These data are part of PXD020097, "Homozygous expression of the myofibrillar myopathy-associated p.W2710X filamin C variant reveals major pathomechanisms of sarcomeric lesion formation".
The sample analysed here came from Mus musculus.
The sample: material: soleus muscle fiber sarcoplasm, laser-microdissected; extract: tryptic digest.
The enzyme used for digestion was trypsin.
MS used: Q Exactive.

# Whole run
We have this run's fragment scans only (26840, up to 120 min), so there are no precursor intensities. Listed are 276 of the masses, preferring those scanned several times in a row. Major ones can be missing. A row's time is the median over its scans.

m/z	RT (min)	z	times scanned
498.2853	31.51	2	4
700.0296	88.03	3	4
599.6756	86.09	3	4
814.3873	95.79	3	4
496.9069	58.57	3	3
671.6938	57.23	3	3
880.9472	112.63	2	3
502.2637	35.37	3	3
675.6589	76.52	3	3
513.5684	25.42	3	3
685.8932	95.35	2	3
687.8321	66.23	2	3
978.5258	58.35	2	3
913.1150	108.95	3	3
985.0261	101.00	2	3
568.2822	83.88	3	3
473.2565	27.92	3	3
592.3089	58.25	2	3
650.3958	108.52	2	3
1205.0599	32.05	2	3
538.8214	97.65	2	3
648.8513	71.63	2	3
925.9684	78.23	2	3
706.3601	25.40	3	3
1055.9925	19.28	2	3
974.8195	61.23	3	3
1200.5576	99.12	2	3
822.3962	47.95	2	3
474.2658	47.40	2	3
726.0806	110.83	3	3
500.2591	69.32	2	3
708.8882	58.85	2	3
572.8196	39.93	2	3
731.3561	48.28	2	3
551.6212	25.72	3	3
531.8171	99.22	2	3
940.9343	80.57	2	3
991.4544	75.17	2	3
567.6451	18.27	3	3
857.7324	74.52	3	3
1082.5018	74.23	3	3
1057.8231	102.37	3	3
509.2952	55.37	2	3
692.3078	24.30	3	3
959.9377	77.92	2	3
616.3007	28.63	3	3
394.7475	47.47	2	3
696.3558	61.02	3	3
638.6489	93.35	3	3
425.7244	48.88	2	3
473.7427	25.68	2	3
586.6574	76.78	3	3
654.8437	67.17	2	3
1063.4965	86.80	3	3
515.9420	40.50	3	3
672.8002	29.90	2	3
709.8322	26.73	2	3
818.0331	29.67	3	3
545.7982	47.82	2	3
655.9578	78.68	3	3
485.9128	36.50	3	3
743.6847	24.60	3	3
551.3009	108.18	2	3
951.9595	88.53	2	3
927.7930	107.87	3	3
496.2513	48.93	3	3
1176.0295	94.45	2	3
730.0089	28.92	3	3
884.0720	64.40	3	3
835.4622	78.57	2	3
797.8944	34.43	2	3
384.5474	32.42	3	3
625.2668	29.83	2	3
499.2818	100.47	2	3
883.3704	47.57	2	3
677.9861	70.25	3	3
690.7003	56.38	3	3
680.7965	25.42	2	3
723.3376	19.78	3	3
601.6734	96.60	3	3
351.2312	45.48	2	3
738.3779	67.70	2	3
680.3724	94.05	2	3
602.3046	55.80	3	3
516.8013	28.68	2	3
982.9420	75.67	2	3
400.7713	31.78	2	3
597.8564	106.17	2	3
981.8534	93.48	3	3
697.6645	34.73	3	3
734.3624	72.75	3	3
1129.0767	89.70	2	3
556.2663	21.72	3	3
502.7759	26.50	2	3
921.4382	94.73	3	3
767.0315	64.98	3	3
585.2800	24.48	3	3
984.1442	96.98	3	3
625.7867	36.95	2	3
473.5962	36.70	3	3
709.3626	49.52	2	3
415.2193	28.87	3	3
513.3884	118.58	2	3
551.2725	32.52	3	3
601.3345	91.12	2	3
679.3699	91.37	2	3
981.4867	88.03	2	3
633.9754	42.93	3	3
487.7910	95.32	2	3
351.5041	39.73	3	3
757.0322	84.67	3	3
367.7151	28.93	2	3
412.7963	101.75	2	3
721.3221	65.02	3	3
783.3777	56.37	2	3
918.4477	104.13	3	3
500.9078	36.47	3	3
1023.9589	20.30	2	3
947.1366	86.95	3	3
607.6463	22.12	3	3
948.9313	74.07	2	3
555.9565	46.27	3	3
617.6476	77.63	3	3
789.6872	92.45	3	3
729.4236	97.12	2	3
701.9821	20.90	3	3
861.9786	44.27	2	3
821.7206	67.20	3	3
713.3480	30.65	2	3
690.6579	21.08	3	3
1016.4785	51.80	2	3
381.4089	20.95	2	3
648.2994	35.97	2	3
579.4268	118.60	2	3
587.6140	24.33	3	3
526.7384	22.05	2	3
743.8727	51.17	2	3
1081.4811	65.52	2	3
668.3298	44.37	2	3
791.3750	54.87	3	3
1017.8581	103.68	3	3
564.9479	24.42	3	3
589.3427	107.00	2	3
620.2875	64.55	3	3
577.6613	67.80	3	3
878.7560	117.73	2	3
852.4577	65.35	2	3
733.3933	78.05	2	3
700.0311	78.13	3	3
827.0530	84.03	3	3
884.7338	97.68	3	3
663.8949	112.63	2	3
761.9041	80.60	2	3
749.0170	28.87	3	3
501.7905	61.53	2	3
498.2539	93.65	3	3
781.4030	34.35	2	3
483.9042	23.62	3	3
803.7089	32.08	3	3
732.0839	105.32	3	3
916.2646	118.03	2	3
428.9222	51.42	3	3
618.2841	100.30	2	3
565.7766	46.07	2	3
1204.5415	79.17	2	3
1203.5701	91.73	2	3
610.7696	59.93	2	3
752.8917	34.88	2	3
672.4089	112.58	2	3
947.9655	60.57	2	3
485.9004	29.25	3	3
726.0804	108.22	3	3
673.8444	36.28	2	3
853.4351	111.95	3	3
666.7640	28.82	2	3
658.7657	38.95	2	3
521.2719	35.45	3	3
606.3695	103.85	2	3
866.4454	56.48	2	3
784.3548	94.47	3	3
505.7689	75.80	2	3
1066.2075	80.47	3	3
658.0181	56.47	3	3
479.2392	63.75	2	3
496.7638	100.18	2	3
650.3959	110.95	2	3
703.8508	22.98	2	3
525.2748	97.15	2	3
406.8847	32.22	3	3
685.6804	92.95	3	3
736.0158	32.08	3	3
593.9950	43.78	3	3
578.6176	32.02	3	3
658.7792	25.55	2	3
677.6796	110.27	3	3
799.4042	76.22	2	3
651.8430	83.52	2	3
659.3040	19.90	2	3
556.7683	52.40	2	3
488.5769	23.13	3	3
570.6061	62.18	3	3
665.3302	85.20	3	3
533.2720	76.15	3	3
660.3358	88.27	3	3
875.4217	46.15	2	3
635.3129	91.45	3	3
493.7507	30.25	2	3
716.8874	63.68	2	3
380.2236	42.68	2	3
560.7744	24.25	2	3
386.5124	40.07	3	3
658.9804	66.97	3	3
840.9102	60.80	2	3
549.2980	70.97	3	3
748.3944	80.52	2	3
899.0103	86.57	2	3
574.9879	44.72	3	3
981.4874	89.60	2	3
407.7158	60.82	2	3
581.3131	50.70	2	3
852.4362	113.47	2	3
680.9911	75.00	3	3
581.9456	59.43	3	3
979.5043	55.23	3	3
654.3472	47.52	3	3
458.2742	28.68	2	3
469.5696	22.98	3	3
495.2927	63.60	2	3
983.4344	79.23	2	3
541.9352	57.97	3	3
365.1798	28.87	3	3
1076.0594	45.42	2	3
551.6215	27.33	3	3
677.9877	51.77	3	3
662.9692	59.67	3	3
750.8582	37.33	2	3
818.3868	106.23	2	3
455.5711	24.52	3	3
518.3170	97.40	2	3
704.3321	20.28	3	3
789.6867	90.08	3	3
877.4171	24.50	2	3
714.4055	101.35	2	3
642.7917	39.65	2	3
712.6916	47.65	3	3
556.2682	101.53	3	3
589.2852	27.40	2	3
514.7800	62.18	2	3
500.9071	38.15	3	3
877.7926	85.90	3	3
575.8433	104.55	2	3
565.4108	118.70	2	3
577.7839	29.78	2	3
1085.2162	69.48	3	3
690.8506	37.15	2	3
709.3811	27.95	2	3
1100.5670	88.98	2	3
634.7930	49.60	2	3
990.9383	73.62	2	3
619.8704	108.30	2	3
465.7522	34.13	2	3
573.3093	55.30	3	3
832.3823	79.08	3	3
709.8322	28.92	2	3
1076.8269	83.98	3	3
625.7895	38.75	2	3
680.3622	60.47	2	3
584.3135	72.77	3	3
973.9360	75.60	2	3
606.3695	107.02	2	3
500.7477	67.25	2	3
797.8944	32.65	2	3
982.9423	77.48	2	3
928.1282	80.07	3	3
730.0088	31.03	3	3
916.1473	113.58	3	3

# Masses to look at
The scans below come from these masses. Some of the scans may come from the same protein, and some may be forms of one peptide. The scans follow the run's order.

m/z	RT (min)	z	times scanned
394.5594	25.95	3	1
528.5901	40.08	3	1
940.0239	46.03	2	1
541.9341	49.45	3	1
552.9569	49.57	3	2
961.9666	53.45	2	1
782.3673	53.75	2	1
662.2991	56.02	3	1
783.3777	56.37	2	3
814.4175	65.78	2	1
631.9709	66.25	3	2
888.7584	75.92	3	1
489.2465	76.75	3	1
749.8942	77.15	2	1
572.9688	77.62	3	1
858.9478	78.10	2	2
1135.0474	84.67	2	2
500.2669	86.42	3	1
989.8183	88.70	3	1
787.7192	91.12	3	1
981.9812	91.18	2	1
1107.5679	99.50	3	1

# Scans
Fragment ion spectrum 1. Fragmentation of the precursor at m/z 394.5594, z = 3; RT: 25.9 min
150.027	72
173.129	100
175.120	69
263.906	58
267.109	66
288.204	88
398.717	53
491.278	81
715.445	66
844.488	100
Peak identities: {"175.120": "y1+ +R", "288.204": "y2+ +I", "715.445": "y5+ +LEK(cam)", "844.488": "y6+ +E", "491.278": "y7++ +H", "173.129": "a2+", "267.109": "HE internal"}
What it could be:
#1 SIHELEK(cam)IR	0.40
#2 SIHELE(cam)KIR	0.35
The fragments leave the site open.
Source protein: Myosin-7 (Myh7, Q91Z83), if the peptide is right

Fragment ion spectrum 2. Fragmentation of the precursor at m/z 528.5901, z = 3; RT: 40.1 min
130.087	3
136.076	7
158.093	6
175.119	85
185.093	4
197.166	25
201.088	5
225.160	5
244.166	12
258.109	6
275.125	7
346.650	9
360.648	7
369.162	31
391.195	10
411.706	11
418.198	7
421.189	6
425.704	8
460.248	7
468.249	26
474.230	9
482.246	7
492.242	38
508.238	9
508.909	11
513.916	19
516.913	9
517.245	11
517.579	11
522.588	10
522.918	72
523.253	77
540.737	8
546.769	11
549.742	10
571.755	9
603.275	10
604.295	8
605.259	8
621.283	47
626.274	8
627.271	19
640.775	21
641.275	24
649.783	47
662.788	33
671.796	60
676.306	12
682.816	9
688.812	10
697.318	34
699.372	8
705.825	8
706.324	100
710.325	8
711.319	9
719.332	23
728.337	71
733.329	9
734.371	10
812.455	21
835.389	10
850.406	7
Peak identities: {"175.119": "y1+ +R", "391.195": "y3+ +SE", "492.242": "y4+ +T", "621.283": "y5+ +E", "734.371": "y6+ +I", "571.755": "y9++ +QE(ca)L", "671.796": "y11++ +AE", "728.337": "y12++ +L", "369.162": "b6++", "850.406": "b7+ +L", "425.704": "b7++", "482.246": "b8++ +I", "546.769": "b9++ +E", "158.093": "y1-NH3+", "474.230": "y4-H2O+", "603.275": "y5-H2O+", "627.271": "y10-H2O++", "662.788": "y11-H2O++", "719.332": "y12-H2O++", "225.160": "b2-NH3+", "360.648": "b6-NH3++", "522.588": "precursor-H2O+++", "522.918": "precursor-NH3+++", "201.088": "AE internal", "258.109": "EQ internal", "523.253": "precursor-NH3+++ isotope"}
What it could be:
#1 KLAEQELIETSER with a calcium ion in place of two protons (+37.947 Da); the site is not settled	0.90
Source protein: Myosin-7 (Myh7, Q91Z83) (or a close relative)

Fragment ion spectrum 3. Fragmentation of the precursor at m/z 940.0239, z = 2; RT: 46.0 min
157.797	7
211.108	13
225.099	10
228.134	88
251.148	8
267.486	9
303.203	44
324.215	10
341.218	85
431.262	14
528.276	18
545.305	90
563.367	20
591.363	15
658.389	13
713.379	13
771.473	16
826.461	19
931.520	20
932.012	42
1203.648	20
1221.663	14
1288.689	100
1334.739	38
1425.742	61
Peak identities: {"303.203": "y2+ +K(fo)K", "431.262": "y3+ +Q", "545.305": "y4+ +N", "658.389": "y5+ +I", "771.473": "y6+ +L", "1288.689": "y11+", "1425.742": "y12+ +H", "713.379": "y12++", "826.461": "y14++ +LL", "228.134": "b2+ +VQ", "341.218": "b3+ +L", "591.363": "b5+ +LH", "1221.663": "b11+", "1334.739": "b12+ +I", "528.276": "y4-NH3+", "211.108": "b2-NH3+", "1203.648": "b11-H2O+", "563.367": "a5+", "225.099": "HS internal", "251.148": "LH internal"}
What it could be:
#1 VQLLHSQNTSLINQK(fo)K	0.90
Source protein: Myosin-7 (Myh7, Q91Z83) (or a close relative)

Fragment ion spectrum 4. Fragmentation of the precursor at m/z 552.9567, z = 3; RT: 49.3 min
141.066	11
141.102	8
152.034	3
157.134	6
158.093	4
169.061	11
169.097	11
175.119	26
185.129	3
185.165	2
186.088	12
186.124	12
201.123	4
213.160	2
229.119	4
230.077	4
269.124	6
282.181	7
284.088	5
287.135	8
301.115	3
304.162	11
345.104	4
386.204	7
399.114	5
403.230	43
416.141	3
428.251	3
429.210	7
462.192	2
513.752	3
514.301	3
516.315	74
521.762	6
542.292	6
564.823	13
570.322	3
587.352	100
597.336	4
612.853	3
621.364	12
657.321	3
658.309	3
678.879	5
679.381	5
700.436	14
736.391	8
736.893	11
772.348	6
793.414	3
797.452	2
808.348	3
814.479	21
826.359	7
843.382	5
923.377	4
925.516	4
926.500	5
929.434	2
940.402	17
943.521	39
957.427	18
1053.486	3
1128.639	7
Peak identities: {"175.119": "y1+ +R", "304.162": "y2+ +E", "403.230": "y3+ +V", "516.315": "y4+ +I", "587.352": "y5+ +A", "700.436": "y6+ +I", "814.479": "y7+ +N", "943.521": "y8+ +E", "1128.639": "y9+ +K(cam)", "564.823": "y9++", "621.364": "y10++ +L", "678.879": "y11++ +D", "736.391": "y12++ +D", "793.414": "y13++ +N", "186.088": "b2+ +AN", "301.115": "b3+ +D", "416.141": "b4+ +D", "843.382": "b7+ +LK(cam)E", "957.427": "b8+ +N", "287.135": "y2-NH3+", "386.204": "y3-NH3+", "570.322": "y5-NH3+", "797.452": "y7-NH3+", "925.516": "y8-H2O+", "926.500": "y8-NH3+", "612.853": "y10-NH3++", "169.061": "b2-NH3+", "284.088": "b3-NH3+", "399.114": "b4-NH3+", "826.359": "b7-NH3+", "940.402": "b8-NH3+", "1053.486": "b9-NH3+", "158.093": "a2+", "929.434": "a8+", "157.134": "IA-CO internal", "185.129": "IA internal", "185.165": "IV-CO internal", "201.123": "DL-CO internal", "213.160": "IV internal", "229.119": "DL internal", "230.077": "ND internal", "345.104": "NDD internal", "428.251": "LK(cam)E internal", "429.210": "K(cam)EN internal", "542.292": "LK(cam)EN internal", "679.381": "y11++ isotope", "736.893": "y12++ isotope"}
What it could be:
#1 ANDDLK(cam)ENIAIVER	0.75
Source protein: Myosin-7 (Myh7, Q91Z83) (or a close relative), if the peptide is right

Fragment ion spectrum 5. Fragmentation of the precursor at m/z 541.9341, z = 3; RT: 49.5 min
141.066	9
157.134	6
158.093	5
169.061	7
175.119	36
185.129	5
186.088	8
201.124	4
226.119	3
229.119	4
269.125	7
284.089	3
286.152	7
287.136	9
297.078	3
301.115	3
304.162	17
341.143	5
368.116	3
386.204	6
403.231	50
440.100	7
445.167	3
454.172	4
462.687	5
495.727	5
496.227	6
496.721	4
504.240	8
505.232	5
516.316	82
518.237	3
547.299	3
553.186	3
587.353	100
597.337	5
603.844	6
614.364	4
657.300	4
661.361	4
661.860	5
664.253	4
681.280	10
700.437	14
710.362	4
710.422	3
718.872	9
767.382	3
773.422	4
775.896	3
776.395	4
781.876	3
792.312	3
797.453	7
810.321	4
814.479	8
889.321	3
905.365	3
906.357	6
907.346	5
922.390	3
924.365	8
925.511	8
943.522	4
Peak identities: {"175.119": "y1+ +R", "304.162": "y2+ +E", "403.231": "y3+ +V", "516.316": "y4+ +I", "587.353": "y5+ +A", "700.437": "y6+ +I", "814.479": "y7+ +N", "943.522": "y8+ +E", "186.088": "b2+ +AN", "301.115": "b3+ +D", "440.100": "b4+ +D(al)", "553.186": "b5+ +L", "681.280": "b6+ +K", "341.143": "b6++", "810.321": "b7+ +E", "924.365": "b8+ +N", "462.687": "b8++", "286.152": "y2-H2O+", "287.136": "y2-NH3+", "386.204": "y3-NH3+", "797.453": "y7-NH3+", "925.511": "y8-H2O+", "169.061": "b2-NH3+", "284.089": "b3-NH3+", "664.253": "b6-NH3+", "792.312": "b7-H2O+", "906.357": "b8-H2O+", "907.346": "b8-NH3+", "454.172": "b8-NH3++", "158.093": "a2+", "157.134": "IA-CO internal", "185.129": "IA internal", "201.124": "VE-CO internal", "229.119": "VE internal"}
What it could be:
#1 ANDDLKENIAIVER with an aluminium ion in place of three protons (+23.958 Da) (unlocalised)	0.90
Source protein: Myosin-7 (Myh7, Q91Z83) (or a close relative)

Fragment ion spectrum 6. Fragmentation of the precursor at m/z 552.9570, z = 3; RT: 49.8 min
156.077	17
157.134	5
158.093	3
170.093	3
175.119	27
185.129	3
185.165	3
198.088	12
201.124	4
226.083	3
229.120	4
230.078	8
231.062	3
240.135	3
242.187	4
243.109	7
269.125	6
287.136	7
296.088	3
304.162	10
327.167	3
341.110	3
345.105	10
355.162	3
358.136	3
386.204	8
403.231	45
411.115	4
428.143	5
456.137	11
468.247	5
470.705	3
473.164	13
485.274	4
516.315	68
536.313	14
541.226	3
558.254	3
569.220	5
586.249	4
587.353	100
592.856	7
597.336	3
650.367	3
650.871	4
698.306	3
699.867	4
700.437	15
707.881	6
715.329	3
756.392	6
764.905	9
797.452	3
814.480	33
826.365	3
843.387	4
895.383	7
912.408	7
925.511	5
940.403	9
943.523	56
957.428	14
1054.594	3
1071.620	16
Relative to scan 5, the neutral mass is about 33.07 Da heavier. Recurring here: scan 5's y1+, y2+, y3+, y4+, y5+, y6+, y7+ and y8+. Shifted by that mass: that scan's b4+ to 473.164, b5+ to 586.249, b7+ to 843.387, b8+ to 957.428.
Peak identities: {"175.119": "y1+ +R", "304.162": "y2+ +E", "403.231": "y3+ +V", "516.315": "y4+ +I", "587.353": "y5+ +A", "700.437": "y6+ +I", "814.480": "y7+ +N", "943.523": "y8+ +E", "1071.620": "y9+ +K", "536.313": "y9++", "592.856": "y10++ +L", "650.367": "y11++ +D", "707.881": "y12++ +D", "764.905": "y13++ +N", "243.109": "b2+ +(cam)-AN", "358.136": "b3+ +D", "473.164": "b4+ +D", "586.249": "b5+ +L", "843.387": "b7+ +KE", "957.428": "b8+ +N", "158.093": "y1-NH3+", "287.136": "y2-NH3+", "386.204": "y3-NH3+", "797.452": "y7-NH3+", "925.511": "y8-H2O+", "1054.594": "y9-NH3+", "756.392": "y13-NH3++", "226.083": "b2-NH3+", "341.110": "b3-NH3+", "456.137": "b4-NH3+", "569.220": "b5-NH3+", "826.365": "b7-NH3+", "940.403": "b8-NH3+", "470.705": "b8-NH3++", "558.254": "a5+", "157.134": "IA-CO internal", "185.129": "IA internal", "201.124": "DL-CO internal", "229.120": "DL internal", "230.078": "ND internal", "231.062": "DD internal", "242.187": "LK internal", "345.105": "NDD internal", "485.274": "LKEN internal", "650.871": "y11++ isotope"}
What it could be:
#1 (cam)-ANDDLKENIAIVER	0.85
Source protein: Myosin-7 (Myh7, Q91Z83) (or a close relative)

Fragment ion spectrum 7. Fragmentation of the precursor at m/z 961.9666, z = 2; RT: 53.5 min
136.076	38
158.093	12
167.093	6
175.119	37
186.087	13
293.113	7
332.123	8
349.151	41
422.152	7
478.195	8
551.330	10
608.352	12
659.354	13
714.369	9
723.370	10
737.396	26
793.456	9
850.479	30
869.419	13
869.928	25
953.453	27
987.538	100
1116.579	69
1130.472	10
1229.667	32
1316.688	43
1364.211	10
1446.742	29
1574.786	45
Peak identities: {"175.119": "y1+ +R", "608.352": "y4+ +TFK(cam)", "737.396": "y5+ +E", "850.479": "y6+ +L", "987.538": "y7+ +H", "1116.579": "y8+ +E", "1229.667": "y9+ +L", "1316.688": "y10+ +S", "723.370": "y11++ +E", "1574.786": "y12+ +E", "869.419": "y13++ +Y", "186.087": "b2+ +NA", "349.151": "b3+ +Y", "478.195": "b4+ +E", "714.369": "y11-H2O++", "332.123": "b3-NH3+", "158.093": "a2+", "953.453": "precursor-NH3++", "293.113": "YE internal", "136.076": "Y immonium", "869.928": "y13++ isotope"}
What it could be:
#1 NAYEESLEHLETFK(cam)R	0.45
#2 NAYEESLEHLE(cam)TFKR	0.20
The fragments leave the site open.
Source protein: Myosin-7 (Myh7, Q91Z83) (or a close relative), if the peptide is right

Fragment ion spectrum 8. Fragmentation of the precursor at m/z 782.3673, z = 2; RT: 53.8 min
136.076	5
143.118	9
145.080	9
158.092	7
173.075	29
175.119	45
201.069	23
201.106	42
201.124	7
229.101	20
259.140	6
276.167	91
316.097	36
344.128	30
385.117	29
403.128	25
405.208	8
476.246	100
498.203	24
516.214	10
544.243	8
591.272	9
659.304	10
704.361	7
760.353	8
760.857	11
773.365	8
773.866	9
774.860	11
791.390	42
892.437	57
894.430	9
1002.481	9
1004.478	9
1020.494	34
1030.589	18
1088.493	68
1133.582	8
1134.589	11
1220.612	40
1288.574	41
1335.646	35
Peak identities: nothing assigned
What it could be: unidentified

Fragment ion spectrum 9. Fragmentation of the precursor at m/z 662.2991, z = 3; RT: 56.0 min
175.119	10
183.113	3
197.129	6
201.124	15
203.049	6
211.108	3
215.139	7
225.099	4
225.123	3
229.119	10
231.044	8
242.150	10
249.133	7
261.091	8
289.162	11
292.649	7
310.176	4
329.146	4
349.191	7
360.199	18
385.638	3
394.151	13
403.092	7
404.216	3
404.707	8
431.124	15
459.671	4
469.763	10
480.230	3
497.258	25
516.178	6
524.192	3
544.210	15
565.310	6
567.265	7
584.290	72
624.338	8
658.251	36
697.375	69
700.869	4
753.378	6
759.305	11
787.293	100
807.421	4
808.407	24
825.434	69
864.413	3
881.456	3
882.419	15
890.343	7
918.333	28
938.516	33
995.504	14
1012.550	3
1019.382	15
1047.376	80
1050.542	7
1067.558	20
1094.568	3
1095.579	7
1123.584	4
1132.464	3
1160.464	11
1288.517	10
Peak identities: {"175.119": "y1+ +R", "289.162": "y2+ +N", "360.199": "y3+ +A", "497.258": "y4+ +H", "249.133": "y4++", "584.290": "y5+ +S", "292.649": "y5++", "697.375": "y6+ +L", "349.191": "y6++", "825.434": "y7+ +Q", "938.516": "y8+ +I", "469.763": "y8++", "1067.558": "y9+ +E", "431.124": "b4+", "544.210": "b5+ +L", "658.251": "b6+ +N", "787.293": "b7+ +E", "918.333": "b8+ +M", "1047.376": "b9+ +E", "1160.464": "b10+ +I", "1288.517": "b11+ +Q", "480.230": "y4-NH3+", "567.265": "y5-NH3+", "807.421": "y7-H2O+", "808.407": "y7-NH3+", "404.216": "y7-H2O++", "404.707": "y7-NH3++", "1050.542": "y9-NH3+", "890.343": "a8+", "1019.382": "a9+", "1132.464": "a10+", "183.113": "D(-h2o)L-CO internal", "201.124": "LS internal", "211.108": "D(-h2o)L internal", "225.099": "SH internal", "242.150": "IQ internal", "261.091": "EM internal"}
What it could be:
#1 M(ox)EGD(-h2o)LNEMEIQLSHANR	0.75
#2 M(ox)E(-h2o)GDLNEMEIQLSHANR	0.15
The fragments leave the site open.
Source protein: Myosin-7 (Myh7, Q91Z83)

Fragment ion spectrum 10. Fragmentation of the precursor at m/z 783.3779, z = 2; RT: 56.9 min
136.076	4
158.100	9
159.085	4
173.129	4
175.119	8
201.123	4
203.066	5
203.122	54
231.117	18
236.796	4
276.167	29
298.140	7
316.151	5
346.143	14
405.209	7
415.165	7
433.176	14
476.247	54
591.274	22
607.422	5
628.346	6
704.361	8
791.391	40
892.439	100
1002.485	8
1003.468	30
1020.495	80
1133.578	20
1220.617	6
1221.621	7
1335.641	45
Peak identities: {"175.119": "y1+ +R", "276.167": "y2+ +T", "405.209": "y3+ +E", "476.247": "y4+ +A", "591.274": "y5+ +D", "704.361": "y6+ +L", "791.391": "y7+ +S", "892.439": "y8+ +T", "1020.495": "y9+ +Q", "1133.578": "y10+ +L", "1220.617": "y11+ +S", "1335.641": "y12+ +D", "231.117": "b2+ +MV", "346.143": "b3+ +D", "433.176": "b4+ +S", "1002.485": "y9-H2O+", "1003.468": "y9-NH3+", "415.165": "b4-H2O+", "203.122": "a2+", "173.129": "SL-CO internal", "201.123": "SL internal", "203.066": "DS internal", "298.140": "DSL-H2O internal", "316.151": "DSL internal", "1221.621": "y11+ isotope"}
What it could be:
#1 MVDSLQTSLDAETR	0.99
Source protein: Myosin-7 (Myh7, Q91Z83) (or a close relative)

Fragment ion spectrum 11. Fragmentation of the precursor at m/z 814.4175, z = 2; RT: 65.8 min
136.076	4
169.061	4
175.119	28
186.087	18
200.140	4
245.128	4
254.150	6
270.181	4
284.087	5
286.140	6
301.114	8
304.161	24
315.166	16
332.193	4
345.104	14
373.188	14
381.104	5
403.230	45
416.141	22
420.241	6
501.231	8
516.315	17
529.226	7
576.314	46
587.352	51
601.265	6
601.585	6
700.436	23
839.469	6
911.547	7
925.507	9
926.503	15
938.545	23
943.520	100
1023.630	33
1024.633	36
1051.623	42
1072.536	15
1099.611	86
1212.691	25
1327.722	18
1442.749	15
Compared with scan 6, the neutral mass is about 29.03 Da lighter. The peaks in common include that scan's y1+, y2+, y3+, y4+, y5+, y6+ and y8+.
Peak identities: {"175.119": "y1+ +R", "304.161": "y2+ +E", "403.230": "y3+ +V", "516.315": "y4+ +I", "587.352": "y5+ +A", "700.436": "y6+ +I", "943.520": "y8+ +EN", "1099.611": "y9+ +K(fo)", "1212.691": "y10+ +L", "1327.722": "y11+ +D", "1442.749": "y12+ +D", "186.087": "b2+ +AN", "301.114": "b3+ +D", "416.141": "b4+ +D", "529.226": "b5+ +L", "925.507": "y8-H2O+", "926.503": "y8-NH3+", "169.061": "b2-NH3+", "284.087": "b3-NH3+", "501.231": "a5+", "270.181": "LK(fo) internal", "286.140": "K(fo)E internal", "345.104": "NDD internal"}
What it could be:
#1 ANDDLK(fo)ENIAIVER	0.90
Source protein: Myosin-7 (Myh7, Q91Z83) (or a close relative)

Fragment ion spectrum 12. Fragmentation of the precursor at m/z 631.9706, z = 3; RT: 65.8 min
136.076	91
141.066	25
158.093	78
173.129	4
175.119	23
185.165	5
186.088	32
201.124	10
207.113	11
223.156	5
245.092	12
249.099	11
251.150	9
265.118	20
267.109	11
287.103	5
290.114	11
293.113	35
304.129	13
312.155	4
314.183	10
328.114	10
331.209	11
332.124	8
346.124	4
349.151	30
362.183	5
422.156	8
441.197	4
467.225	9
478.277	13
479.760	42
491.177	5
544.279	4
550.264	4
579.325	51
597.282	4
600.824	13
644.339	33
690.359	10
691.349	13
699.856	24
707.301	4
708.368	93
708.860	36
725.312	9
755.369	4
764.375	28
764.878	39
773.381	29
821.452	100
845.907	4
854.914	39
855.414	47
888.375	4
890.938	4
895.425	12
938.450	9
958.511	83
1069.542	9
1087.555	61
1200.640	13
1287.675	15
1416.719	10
Peak identities: {"175.119": "y1+ +R", "331.209": "y2+ +K(fo)", "478.277": "y3+ +F", "579.325": "y4+ +T", "708.368": "y5+ +E", "821.452": "y6+ +L", "958.511": "y7+ +H", "479.760": "y7++", "1087.555": "y8+ +E", "544.279": "y8++", "1200.640": "y9+ +L", "600.824": "y9++", "1287.675": "y10+ +S", "644.339": "y10++", "1416.719": "y11+ +E", "708.860": "y11++", "773.381": "y12++ +E", "854.914": "y13++ +Y", "186.088": "b2+ +NA", "349.151": "b3+ +Y", "314.183": "y2-NH3+", "690.359": "y5-H2O+", "1069.542": "y8-H2O+", "699.856": "y11-H2O++", "764.375": "y12-H2O++", "845.907": "y13-H2O++", "332.124": "b3-NH3+", "158.093": "a2+", "173.129": "SL-CO internal", "201.124": "SL internal", "223.156": "HL-CO internal", "249.099": "EH-H2O internal", "251.150": "HL internal", "265.118": "YE-CO internal", "267.109": "EH internal", "293.113": "YE internal", "328.114": "EES-H2O internal", "346.124": "EES internal", "422.156": "YEE internal", "467.225": "SLEH internal", "136.076": "Y immonium", "764.878": "y12-H2O++ isotope", "855.414": "y13++ isotope"}
What it could be:
#1 NAYEESLEHLETFK(fo)R	0.90
Source protein: Myosin-7 (Myh7, Q91Z83) (or a close relative)

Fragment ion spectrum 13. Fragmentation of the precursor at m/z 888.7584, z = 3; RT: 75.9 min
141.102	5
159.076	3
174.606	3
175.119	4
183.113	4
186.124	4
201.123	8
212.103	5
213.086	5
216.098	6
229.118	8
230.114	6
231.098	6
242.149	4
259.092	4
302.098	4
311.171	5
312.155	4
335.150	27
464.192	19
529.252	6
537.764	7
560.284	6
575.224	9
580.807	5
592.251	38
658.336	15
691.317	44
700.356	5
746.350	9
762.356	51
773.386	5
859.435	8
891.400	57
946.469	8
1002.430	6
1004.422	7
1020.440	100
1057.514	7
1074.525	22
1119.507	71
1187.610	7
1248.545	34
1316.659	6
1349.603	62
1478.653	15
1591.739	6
Peak identities: {"175.119": "y1+ +R", "335.150": "y2+ +C(cam)", "464.192": "y3+ +E", "592.251": "y4+ +Q", "691.317": "y5+ +V", "762.356": "y6+ +A", "891.400": "y7+ +E", "1020.440": "y8+ +E", "1119.507": "y9+ +V", "1248.545": "y10+ +E", "1349.603": "y11+ +T", "186.124": "b1+ +(cam)-K", "560.284": "b4+ +KMD", "746.350": "b6+ +AD", "859.435": "b7+ +L", "946.469": "b8+ +S", "1074.525": "b9+ +Q", "537.764": "b9++", "1187.610": "b10+ +L", "658.336": "b11++ +Q", "773.386": "b13++ +TE", "575.224": "y4-NH3+", "1002.430": "y8-H2O+", "529.252": "b9-NH3++", "183.113": "LS-H2O internal", "201.123": "LS internal", "212.103": "QT-H2O internal", "213.086": "TE-H2O internal", "216.098": "SQ internal", "229.118": "DL internal", "230.114": "QT internal", "231.098": "TE internal", "242.149": "QL internal", "259.092": "EE internal", "302.098": "DAD internal"}
What it could be:
#1 (cam)-KKMDADLSQLQTEVEEAVQEC(cam)R	0.85
Source protein: Myosin-7 (Myh7, Q91Z83)

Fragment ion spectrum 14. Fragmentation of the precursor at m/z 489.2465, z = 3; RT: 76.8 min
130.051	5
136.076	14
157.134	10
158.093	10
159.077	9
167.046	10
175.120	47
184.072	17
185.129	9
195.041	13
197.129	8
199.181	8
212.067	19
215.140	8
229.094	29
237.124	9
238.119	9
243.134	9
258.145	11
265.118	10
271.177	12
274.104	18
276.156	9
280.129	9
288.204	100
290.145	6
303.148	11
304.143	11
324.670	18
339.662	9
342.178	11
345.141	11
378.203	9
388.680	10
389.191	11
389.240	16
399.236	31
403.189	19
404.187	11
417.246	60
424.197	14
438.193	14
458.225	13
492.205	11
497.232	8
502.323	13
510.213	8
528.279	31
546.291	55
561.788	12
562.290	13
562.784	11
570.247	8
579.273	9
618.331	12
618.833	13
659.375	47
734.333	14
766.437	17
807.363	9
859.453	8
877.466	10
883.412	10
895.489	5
Peak identities: {"175.120": "y1+ +R", "288.204": "y2+ +L", "417.246": "y3+ +E", "546.291": "y4+ +E", "659.375": "y5+ +L", "883.412": "y7+ +AE(al)", "562.784": "y9++ +LQ", "229.094": "b2+ +NN", "342.178": "b3+ +L", "807.363": "b7+", "158.093": "y1-NH3+", "271.177": "y2-NH3+", "399.236": "y3-H2O+", "528.279": "y4-H2O+", "497.232": "y8-H2O++", "212.067": "b2-NH3+", "215.140": "LE-CO internal", "243.134": "LE internal"}
What it could be:
#1 NNLLQAELEELR, carrying an aluminium ion in place of three protons (+23.958 Da) at an undetermined site	0.90
Source protein: Myosin-7 (Myh7, Q91Z83) (or a close relative)

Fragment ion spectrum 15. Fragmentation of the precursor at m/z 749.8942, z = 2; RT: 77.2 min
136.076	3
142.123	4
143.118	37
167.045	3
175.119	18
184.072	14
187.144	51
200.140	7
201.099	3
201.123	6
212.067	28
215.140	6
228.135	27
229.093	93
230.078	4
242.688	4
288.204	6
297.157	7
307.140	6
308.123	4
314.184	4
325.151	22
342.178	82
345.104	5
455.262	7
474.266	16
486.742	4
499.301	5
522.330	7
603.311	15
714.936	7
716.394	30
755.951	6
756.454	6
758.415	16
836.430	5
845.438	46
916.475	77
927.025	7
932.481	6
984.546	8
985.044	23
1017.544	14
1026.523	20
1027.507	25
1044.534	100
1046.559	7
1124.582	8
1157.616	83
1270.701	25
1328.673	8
Compared with scan 14, this peptide measures about 33.06 Da heavier. Shared peaks include scan 14's b2+, b3+, y1+ and y2+. Moved by the same mass: that scan's y7+ to 916.475.
Peak identities: {"175.119": "y1+ +R", "288.204": "y2+ +L", "474.266": "y3+ +E(cam)", "603.311": "y4+ +E", "716.394": "y5+ +L", "845.438": "y6+ +E", "916.475": "y7+ +A", "1044.534": "y8+ +Q", "1157.616": "y9+ +L", "1270.701": "y10+ +L", "229.093": "b2+ +NN", "342.178": "b3+ +L", "455.262": "b4+ +L", "1026.523": "y8-H2O+", "1027.507": "y8-NH3+", "212.067": "b2-NH3+", "325.151": "b3-NH3+", "201.099": "a2+", "314.184": "a3+", "200.140": "NL-CO internal", "228.135": "NL internal"}
What it could be:
#1 NNLLQAELEE(cam)LR	0.75
Source protein: Myosin-7 (Myh7, Q91Z83) (or a close relative), if the peptide is right

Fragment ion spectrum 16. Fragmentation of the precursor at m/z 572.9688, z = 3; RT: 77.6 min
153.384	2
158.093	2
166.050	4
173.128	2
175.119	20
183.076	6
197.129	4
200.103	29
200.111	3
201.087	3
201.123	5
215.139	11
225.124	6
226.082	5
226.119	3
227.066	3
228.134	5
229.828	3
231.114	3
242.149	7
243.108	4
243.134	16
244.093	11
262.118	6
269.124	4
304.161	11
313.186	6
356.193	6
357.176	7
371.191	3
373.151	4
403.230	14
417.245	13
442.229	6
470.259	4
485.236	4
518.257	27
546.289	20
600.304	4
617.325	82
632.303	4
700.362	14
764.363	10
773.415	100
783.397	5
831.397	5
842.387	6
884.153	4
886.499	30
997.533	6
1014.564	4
Peak identities: {"175.119": "y1+ +R", "304.161": "y2+ +E", "417.245": "y3+ +I", "546.289": "y4+ +E", "617.325": "y5+ +A", "773.415": "y6+ +K(fo)", "886.499": "y7+ +I", "1014.564": "y8+ +Q", "200.103": "b2+ +AQ", "313.186": "b3+ +L", "442.229": "b4+ +E", "831.397": "b7+ +FNQ", "158.093": "y1-NH3+", "600.304": "y5-NH3+", "997.533": "y8-NH3+", "183.076": "b2-NH3+", "201.087": "AE internal", "215.139": "LE-CO internal", "225.124": "LE-H2O internal", "228.134": "K(fo)A internal", "242.149": "QL internal", "243.108": "NQ internal", "243.134": "LE internal", "262.118": "FN internal", "356.193": "NQI internal", "357.176": "K(fo)AE internal", "371.191": "QLE internal", "470.259": "IK(fo)AE internal", "518.257": "QLEF internal"}
What it could be:
#1 AQLEFNQIK(fo)AEIER	0.90
Source protein: Myosin-7 (Myh7, Q91Z83) (or a close relative)

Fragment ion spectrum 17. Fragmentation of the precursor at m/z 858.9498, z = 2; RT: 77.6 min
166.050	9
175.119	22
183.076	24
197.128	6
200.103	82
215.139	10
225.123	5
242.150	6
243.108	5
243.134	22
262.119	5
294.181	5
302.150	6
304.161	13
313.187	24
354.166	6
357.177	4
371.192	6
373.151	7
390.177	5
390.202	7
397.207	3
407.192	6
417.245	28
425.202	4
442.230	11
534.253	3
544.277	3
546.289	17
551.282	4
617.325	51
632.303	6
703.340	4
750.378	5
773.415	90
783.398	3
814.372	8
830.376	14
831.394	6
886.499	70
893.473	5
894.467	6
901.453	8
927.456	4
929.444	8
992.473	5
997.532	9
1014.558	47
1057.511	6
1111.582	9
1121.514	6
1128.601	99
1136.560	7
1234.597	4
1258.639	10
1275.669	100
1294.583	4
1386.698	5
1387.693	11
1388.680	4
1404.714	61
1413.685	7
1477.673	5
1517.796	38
The same neutral mass as scan 16, in a different charge state and at about the same time. Recurring here: that scan's y1+, y2+, y3+, y4+, y5+, y6+, y7+ and y8+.
Peak identities: {"175.119": "y1+ +R", "304.161": "y2+ +E", "417.245": "y3+ +I", "546.289": "y4+ +E", "617.325": "y5+ +A", "773.415": "y6+ +K(fo)", "886.499": "y7+ +I", "1014.558": "y8+ +Q", "1128.601": "y9+ +N", "1275.669": "y10+ +F", "1404.714": "y11+ +E", "1517.796": "y12+ +L", "200.103": "b2+ +AQ", "313.187": "b3+ +L", "442.230": "b4+ +E", "703.340": "b6+ +FN", "831.394": "b7+ +Q", "997.532": "y8-NH3+", "1111.582": "y9-NH3+", "1258.639": "y10-NH3+", "1386.698": "y11-H2O+", "1387.693": "y11-NH3+", "183.076": "b2-NH3+", "425.202": "b4-NH3+", "814.372": "b7-NH3+", "927.456": "b8-NH3+", "215.139": "LE-CO internal", "225.123": "LE-H2O internal", "242.150": "QL internal", "243.108": "NQ internal", "243.134": "LE internal", "262.119": "FN internal", "357.177": "K(fo)AE internal", "371.192": "QLE internal", "390.177": "FNQ internal", "390.202": "LEF internal"}
What it could be:
#1 AQLEFNQIK(fo)AEIER	0.90
Source protein: Myosin-7 (Myh7, Q91Z83) (or a close relative)

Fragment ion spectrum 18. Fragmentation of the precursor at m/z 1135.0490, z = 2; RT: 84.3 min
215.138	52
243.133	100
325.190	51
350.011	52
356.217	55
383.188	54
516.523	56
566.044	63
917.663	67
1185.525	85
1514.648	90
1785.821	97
Peak identities: nothing assigned
What it could be: no confident match

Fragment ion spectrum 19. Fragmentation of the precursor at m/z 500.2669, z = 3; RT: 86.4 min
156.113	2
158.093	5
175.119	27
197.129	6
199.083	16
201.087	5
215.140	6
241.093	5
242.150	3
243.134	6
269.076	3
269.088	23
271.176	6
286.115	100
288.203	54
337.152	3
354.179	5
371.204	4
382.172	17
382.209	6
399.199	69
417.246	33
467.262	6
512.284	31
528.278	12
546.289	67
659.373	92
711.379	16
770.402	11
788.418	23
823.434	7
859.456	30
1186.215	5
Relative to scan 14, this peptide measures about 33.06 Da heavier. Shared peaks include scan 14's y1+, y2+, y3+, y4+ and y5+.
Peak identities: {"175.119": "y1+ +R", "288.203": "y2+ +L", "417.246": "y3+ +E", "546.289": "y4+ +E", "659.373": "y5+ +L", "788.418": "y6+ +E", "859.456": "y7+ +A", "286.115": "b2+ +(cam)-NN", "399.199": "b3+ +L", "512.284": "b4+ +L", "711.379": "b6+ +QA", "158.093": "y1-NH3+", "271.176": "y2-NH3+", "528.278": "y4-H2O+", "770.402": "y6-H2O+", "269.088": "b2-NH3+", "382.172": "b3-NH3+", "371.204": "a3+", "201.087": "AE internal", "215.140": "EL-CO internal", "242.150": "LQ internal", "243.134": "EL internal"}
What it could be:
#1 (cam)-NNLLQAELEELR	0.70
Source protein: Myosin-7 (Myh7, Q91Z83) (or a close relative), if the peptide is right

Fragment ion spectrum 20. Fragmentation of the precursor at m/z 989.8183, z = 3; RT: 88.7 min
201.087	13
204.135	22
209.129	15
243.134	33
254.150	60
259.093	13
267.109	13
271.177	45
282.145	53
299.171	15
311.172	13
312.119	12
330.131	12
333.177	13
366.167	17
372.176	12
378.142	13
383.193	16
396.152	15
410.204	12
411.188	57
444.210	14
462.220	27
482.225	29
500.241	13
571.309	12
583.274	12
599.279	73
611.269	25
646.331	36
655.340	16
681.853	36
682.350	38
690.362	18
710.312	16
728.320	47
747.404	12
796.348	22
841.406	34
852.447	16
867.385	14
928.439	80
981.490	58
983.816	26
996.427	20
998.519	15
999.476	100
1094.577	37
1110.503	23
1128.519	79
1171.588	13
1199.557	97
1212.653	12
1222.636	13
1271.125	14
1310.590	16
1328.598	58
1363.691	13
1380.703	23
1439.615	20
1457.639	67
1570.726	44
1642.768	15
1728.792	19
Peak identities: nothing assigned
What it could be: not identified

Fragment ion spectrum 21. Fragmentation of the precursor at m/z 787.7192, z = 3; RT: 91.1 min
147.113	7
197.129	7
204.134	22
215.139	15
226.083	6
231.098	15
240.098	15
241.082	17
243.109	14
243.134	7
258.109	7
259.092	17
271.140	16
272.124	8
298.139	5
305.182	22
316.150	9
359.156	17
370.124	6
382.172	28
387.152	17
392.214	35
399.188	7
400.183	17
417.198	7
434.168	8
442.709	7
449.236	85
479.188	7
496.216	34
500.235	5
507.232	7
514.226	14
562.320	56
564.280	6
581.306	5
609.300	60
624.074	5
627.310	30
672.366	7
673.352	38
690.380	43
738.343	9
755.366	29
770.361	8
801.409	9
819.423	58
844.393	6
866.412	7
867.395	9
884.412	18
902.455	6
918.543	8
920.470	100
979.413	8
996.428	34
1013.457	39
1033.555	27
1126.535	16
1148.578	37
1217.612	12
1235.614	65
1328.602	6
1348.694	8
Peak identities: {"147.113": "y1+ +K", "204.134": "y2+ +G", "305.182": "y3+ +T", "392.214": "y4+ +S", "449.236": "y5+ +G", "562.320": "y6+ +L", "690.380": "y7+ +Q", "819.423": "y8+ +E", "920.470": "y9+ +T", "1033.555": "y10+ +L", "1148.578": "y11+ +D", "1235.614": "y12+ +S", "1348.694": "y13+ +I", "400.183": "b3+ +ENK(fo)", "514.226": "b4+ +N", "627.310": "b5+ +L", "755.366": "b6+ +Q", "884.412": "b7+ +E", "442.709": "b7++", "1013.457": "b8+ +E", "507.232": "b8++", "1126.535": "b9+ +I", "1328.602": "b11+ +SD", "672.366": "y7-H2O+", "673.352": "y7-NH3+", "801.409": "y8-H2O+", "902.455": "y9-H2O+", "1217.612": "y12-H2O+", "226.083": "b2-H2O+", "382.172": "b3-H2O+", "496.216": "b4-H2O+", "609.300": "b5-H2O+", "738.343": "b6-NH3+", "996.428": "b8-NH3+", "197.129": "LT-H2O internal", "215.139": "LT internal", "231.098": "TE internal", "240.098": "QE-H2O internal", "241.082": "EE-H2O internal", "243.134": "EI internal", "258.109": "QE internal", "259.092": "EE internal", "271.140": "NK(fo) internal", "298.139": "ISD-H2O internal", "316.150": "ISD internal", "359.156": "TEQ internal", "387.152": "QEE internal", "417.198": "SDLT internal", "500.235": "LQEE internal"}
What it could be:
#1 ENK(fo)NLQEEISDLTEQLGSTGK	0.60
#2 (fo)-ENKNLQEEISDLTEQLGSTGK	0.25
The fragments leave the site open.
Source protein: Myosin-7 (Myh7, Q91Z83)

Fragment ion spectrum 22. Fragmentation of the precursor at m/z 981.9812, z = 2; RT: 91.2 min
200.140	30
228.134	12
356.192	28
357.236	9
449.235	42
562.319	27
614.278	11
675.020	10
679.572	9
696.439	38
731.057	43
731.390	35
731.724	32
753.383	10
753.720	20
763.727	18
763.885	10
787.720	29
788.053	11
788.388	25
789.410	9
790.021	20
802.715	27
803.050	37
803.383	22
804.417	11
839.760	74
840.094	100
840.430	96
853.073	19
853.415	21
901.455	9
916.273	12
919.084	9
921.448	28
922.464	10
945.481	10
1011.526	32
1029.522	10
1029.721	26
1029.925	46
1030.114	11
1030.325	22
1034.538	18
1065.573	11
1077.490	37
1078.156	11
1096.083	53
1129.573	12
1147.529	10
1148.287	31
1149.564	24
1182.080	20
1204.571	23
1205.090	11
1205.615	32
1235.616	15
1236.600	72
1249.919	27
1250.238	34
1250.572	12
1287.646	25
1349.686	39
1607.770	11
Peak identities: {"449.235": "y5+", "562.319": "y6+ +L", "921.448": "y9+ +TEQ(deam)", "1034.538": "y10+ +L", "1149.564": "y11+ +D", "1236.600": "y12+ +S", "1349.686": "y13+ +I", "1607.770": "y15+ +EE", "228.134": "b2+ +NL", "356.192": "b3+ +Q", "614.278": "b5+ +EE", "803.383": "y8-NH3+", "200.140": "a2+"}
What it could be:
#1 NLQEEISDLTEQ(deam)LGSTGK	0.95
Source protein: Myosin-7 (Myh7, Q91Z83)

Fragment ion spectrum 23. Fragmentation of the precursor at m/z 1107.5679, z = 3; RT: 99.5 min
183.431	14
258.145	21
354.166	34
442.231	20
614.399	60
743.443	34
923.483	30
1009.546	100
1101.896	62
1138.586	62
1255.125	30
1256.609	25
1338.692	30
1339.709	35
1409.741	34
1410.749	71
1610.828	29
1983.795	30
Peak identities: {"614.399": "y5+", "743.443": "y6+ +E", "1009.546": "y8+ +HE", "1138.586": "y9+ +E", "1338.692": "y11+ +SL", "1409.741": "y12+ +A", "1255.125": "y22++", "442.231": "b4+", "354.166": "b3-NH3+", "923.483": "b8-H2O+", "1101.896": "precursor-NH3+++", "258.145": "EK internal"}
What it could be:
#1 QLEAEKLELQSALEEAEASLEHEEGK(fo)ILR	0.40
Source protein: Myosin-7 (Myh7, Q91Z83), if the peptide is right

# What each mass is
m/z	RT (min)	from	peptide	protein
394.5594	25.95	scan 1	SIHELEK(cam)IR (only a guess)	Myh7, if the peptide is right
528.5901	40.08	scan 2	KLAEQELIETSER and a calcium ion in place of two protons (+37.947 Da), position not fixed by the fragments	Myh7 (or a close relative)
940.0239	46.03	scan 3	VQLLHSQNTSLINQK(fo)K	Myh7 (or a close relative)
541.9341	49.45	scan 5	ANDDLKENIAIVER, carrying an aluminium ion in place of three protons (+23.958 Da) at an undetermined site	Myh7 (or a close relative)
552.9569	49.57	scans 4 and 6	(cam)-ANDDLKENIAIVER	Myh7 (or a close relative)
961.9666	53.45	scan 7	NAYEESLEHLETFK(cam)R (only a guess)	Myh7 (or a close relative), if the peptide is right
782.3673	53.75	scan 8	unknown	-
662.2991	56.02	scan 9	M(ox)EGD(-h2o)LNEMEIQLSHANR (site uncertain)	Myh7
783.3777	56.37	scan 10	MVDSLQTSLDAETR	Myh7 (or a close relative)
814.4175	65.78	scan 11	ANDDLK(fo)ENIAIVER	Myh7 (or a close relative)
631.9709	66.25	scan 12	NAYEESLEHLETFK(fo)R	Myh7 (or a close relative)
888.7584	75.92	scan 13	(cam)-KKMDADLSQLQTEVEEAVQEC(cam)R	Myh7
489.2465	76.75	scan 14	NNLLQAELEELR and an aluminium ion in place of three protons (+23.958 Da), position not fixed by the fragments	Myh7 (or a close relative)
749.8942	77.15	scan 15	NNLLQAELEE(cam)LR (uncertain)	Myh7 (or a close relative), if the peptide is right
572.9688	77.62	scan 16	AQLEFNQIK(fo)AEIER	Myh7 (or a close relative)
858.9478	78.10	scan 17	AQLEFNQIK(fo)AEIER	Myh7 (or a close relative)
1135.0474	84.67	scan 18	unknown	-
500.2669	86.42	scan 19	(cam)-NNLLQAELEELR (uncertain)	Myh7 (or a close relative), if the peptide is right
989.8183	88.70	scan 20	unknown	-
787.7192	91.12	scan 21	ENK(fo)NLQEEISDLTEQLGSTGK (site uncertain)	Myh7
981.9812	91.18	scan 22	NLQEEISDLTEQ(deam)LGSTGK	Myh7
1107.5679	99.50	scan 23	QLEAEKLELQSALEEAEASLEHEEGK(fo)ILR (only a guess)	Myh7, if the peptide is right

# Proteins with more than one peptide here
- Scans 2, 3, 5, 6, 9, 10, 11, 12, 13, 14, 16, 17, 21 and 22: 11 peptides of Myosin-7 (Myh7, Q91Z83). These scans cover residues 1486-1521, 1561-1574, 1593-1606, 1618-1634, 1663-1676, 1678-1689 and 1700-1749 of its 1935 residues. 7 of the peptides could also come from a close relative. Scans 1, 4, 7, 15, 19 and 23 may belong here too.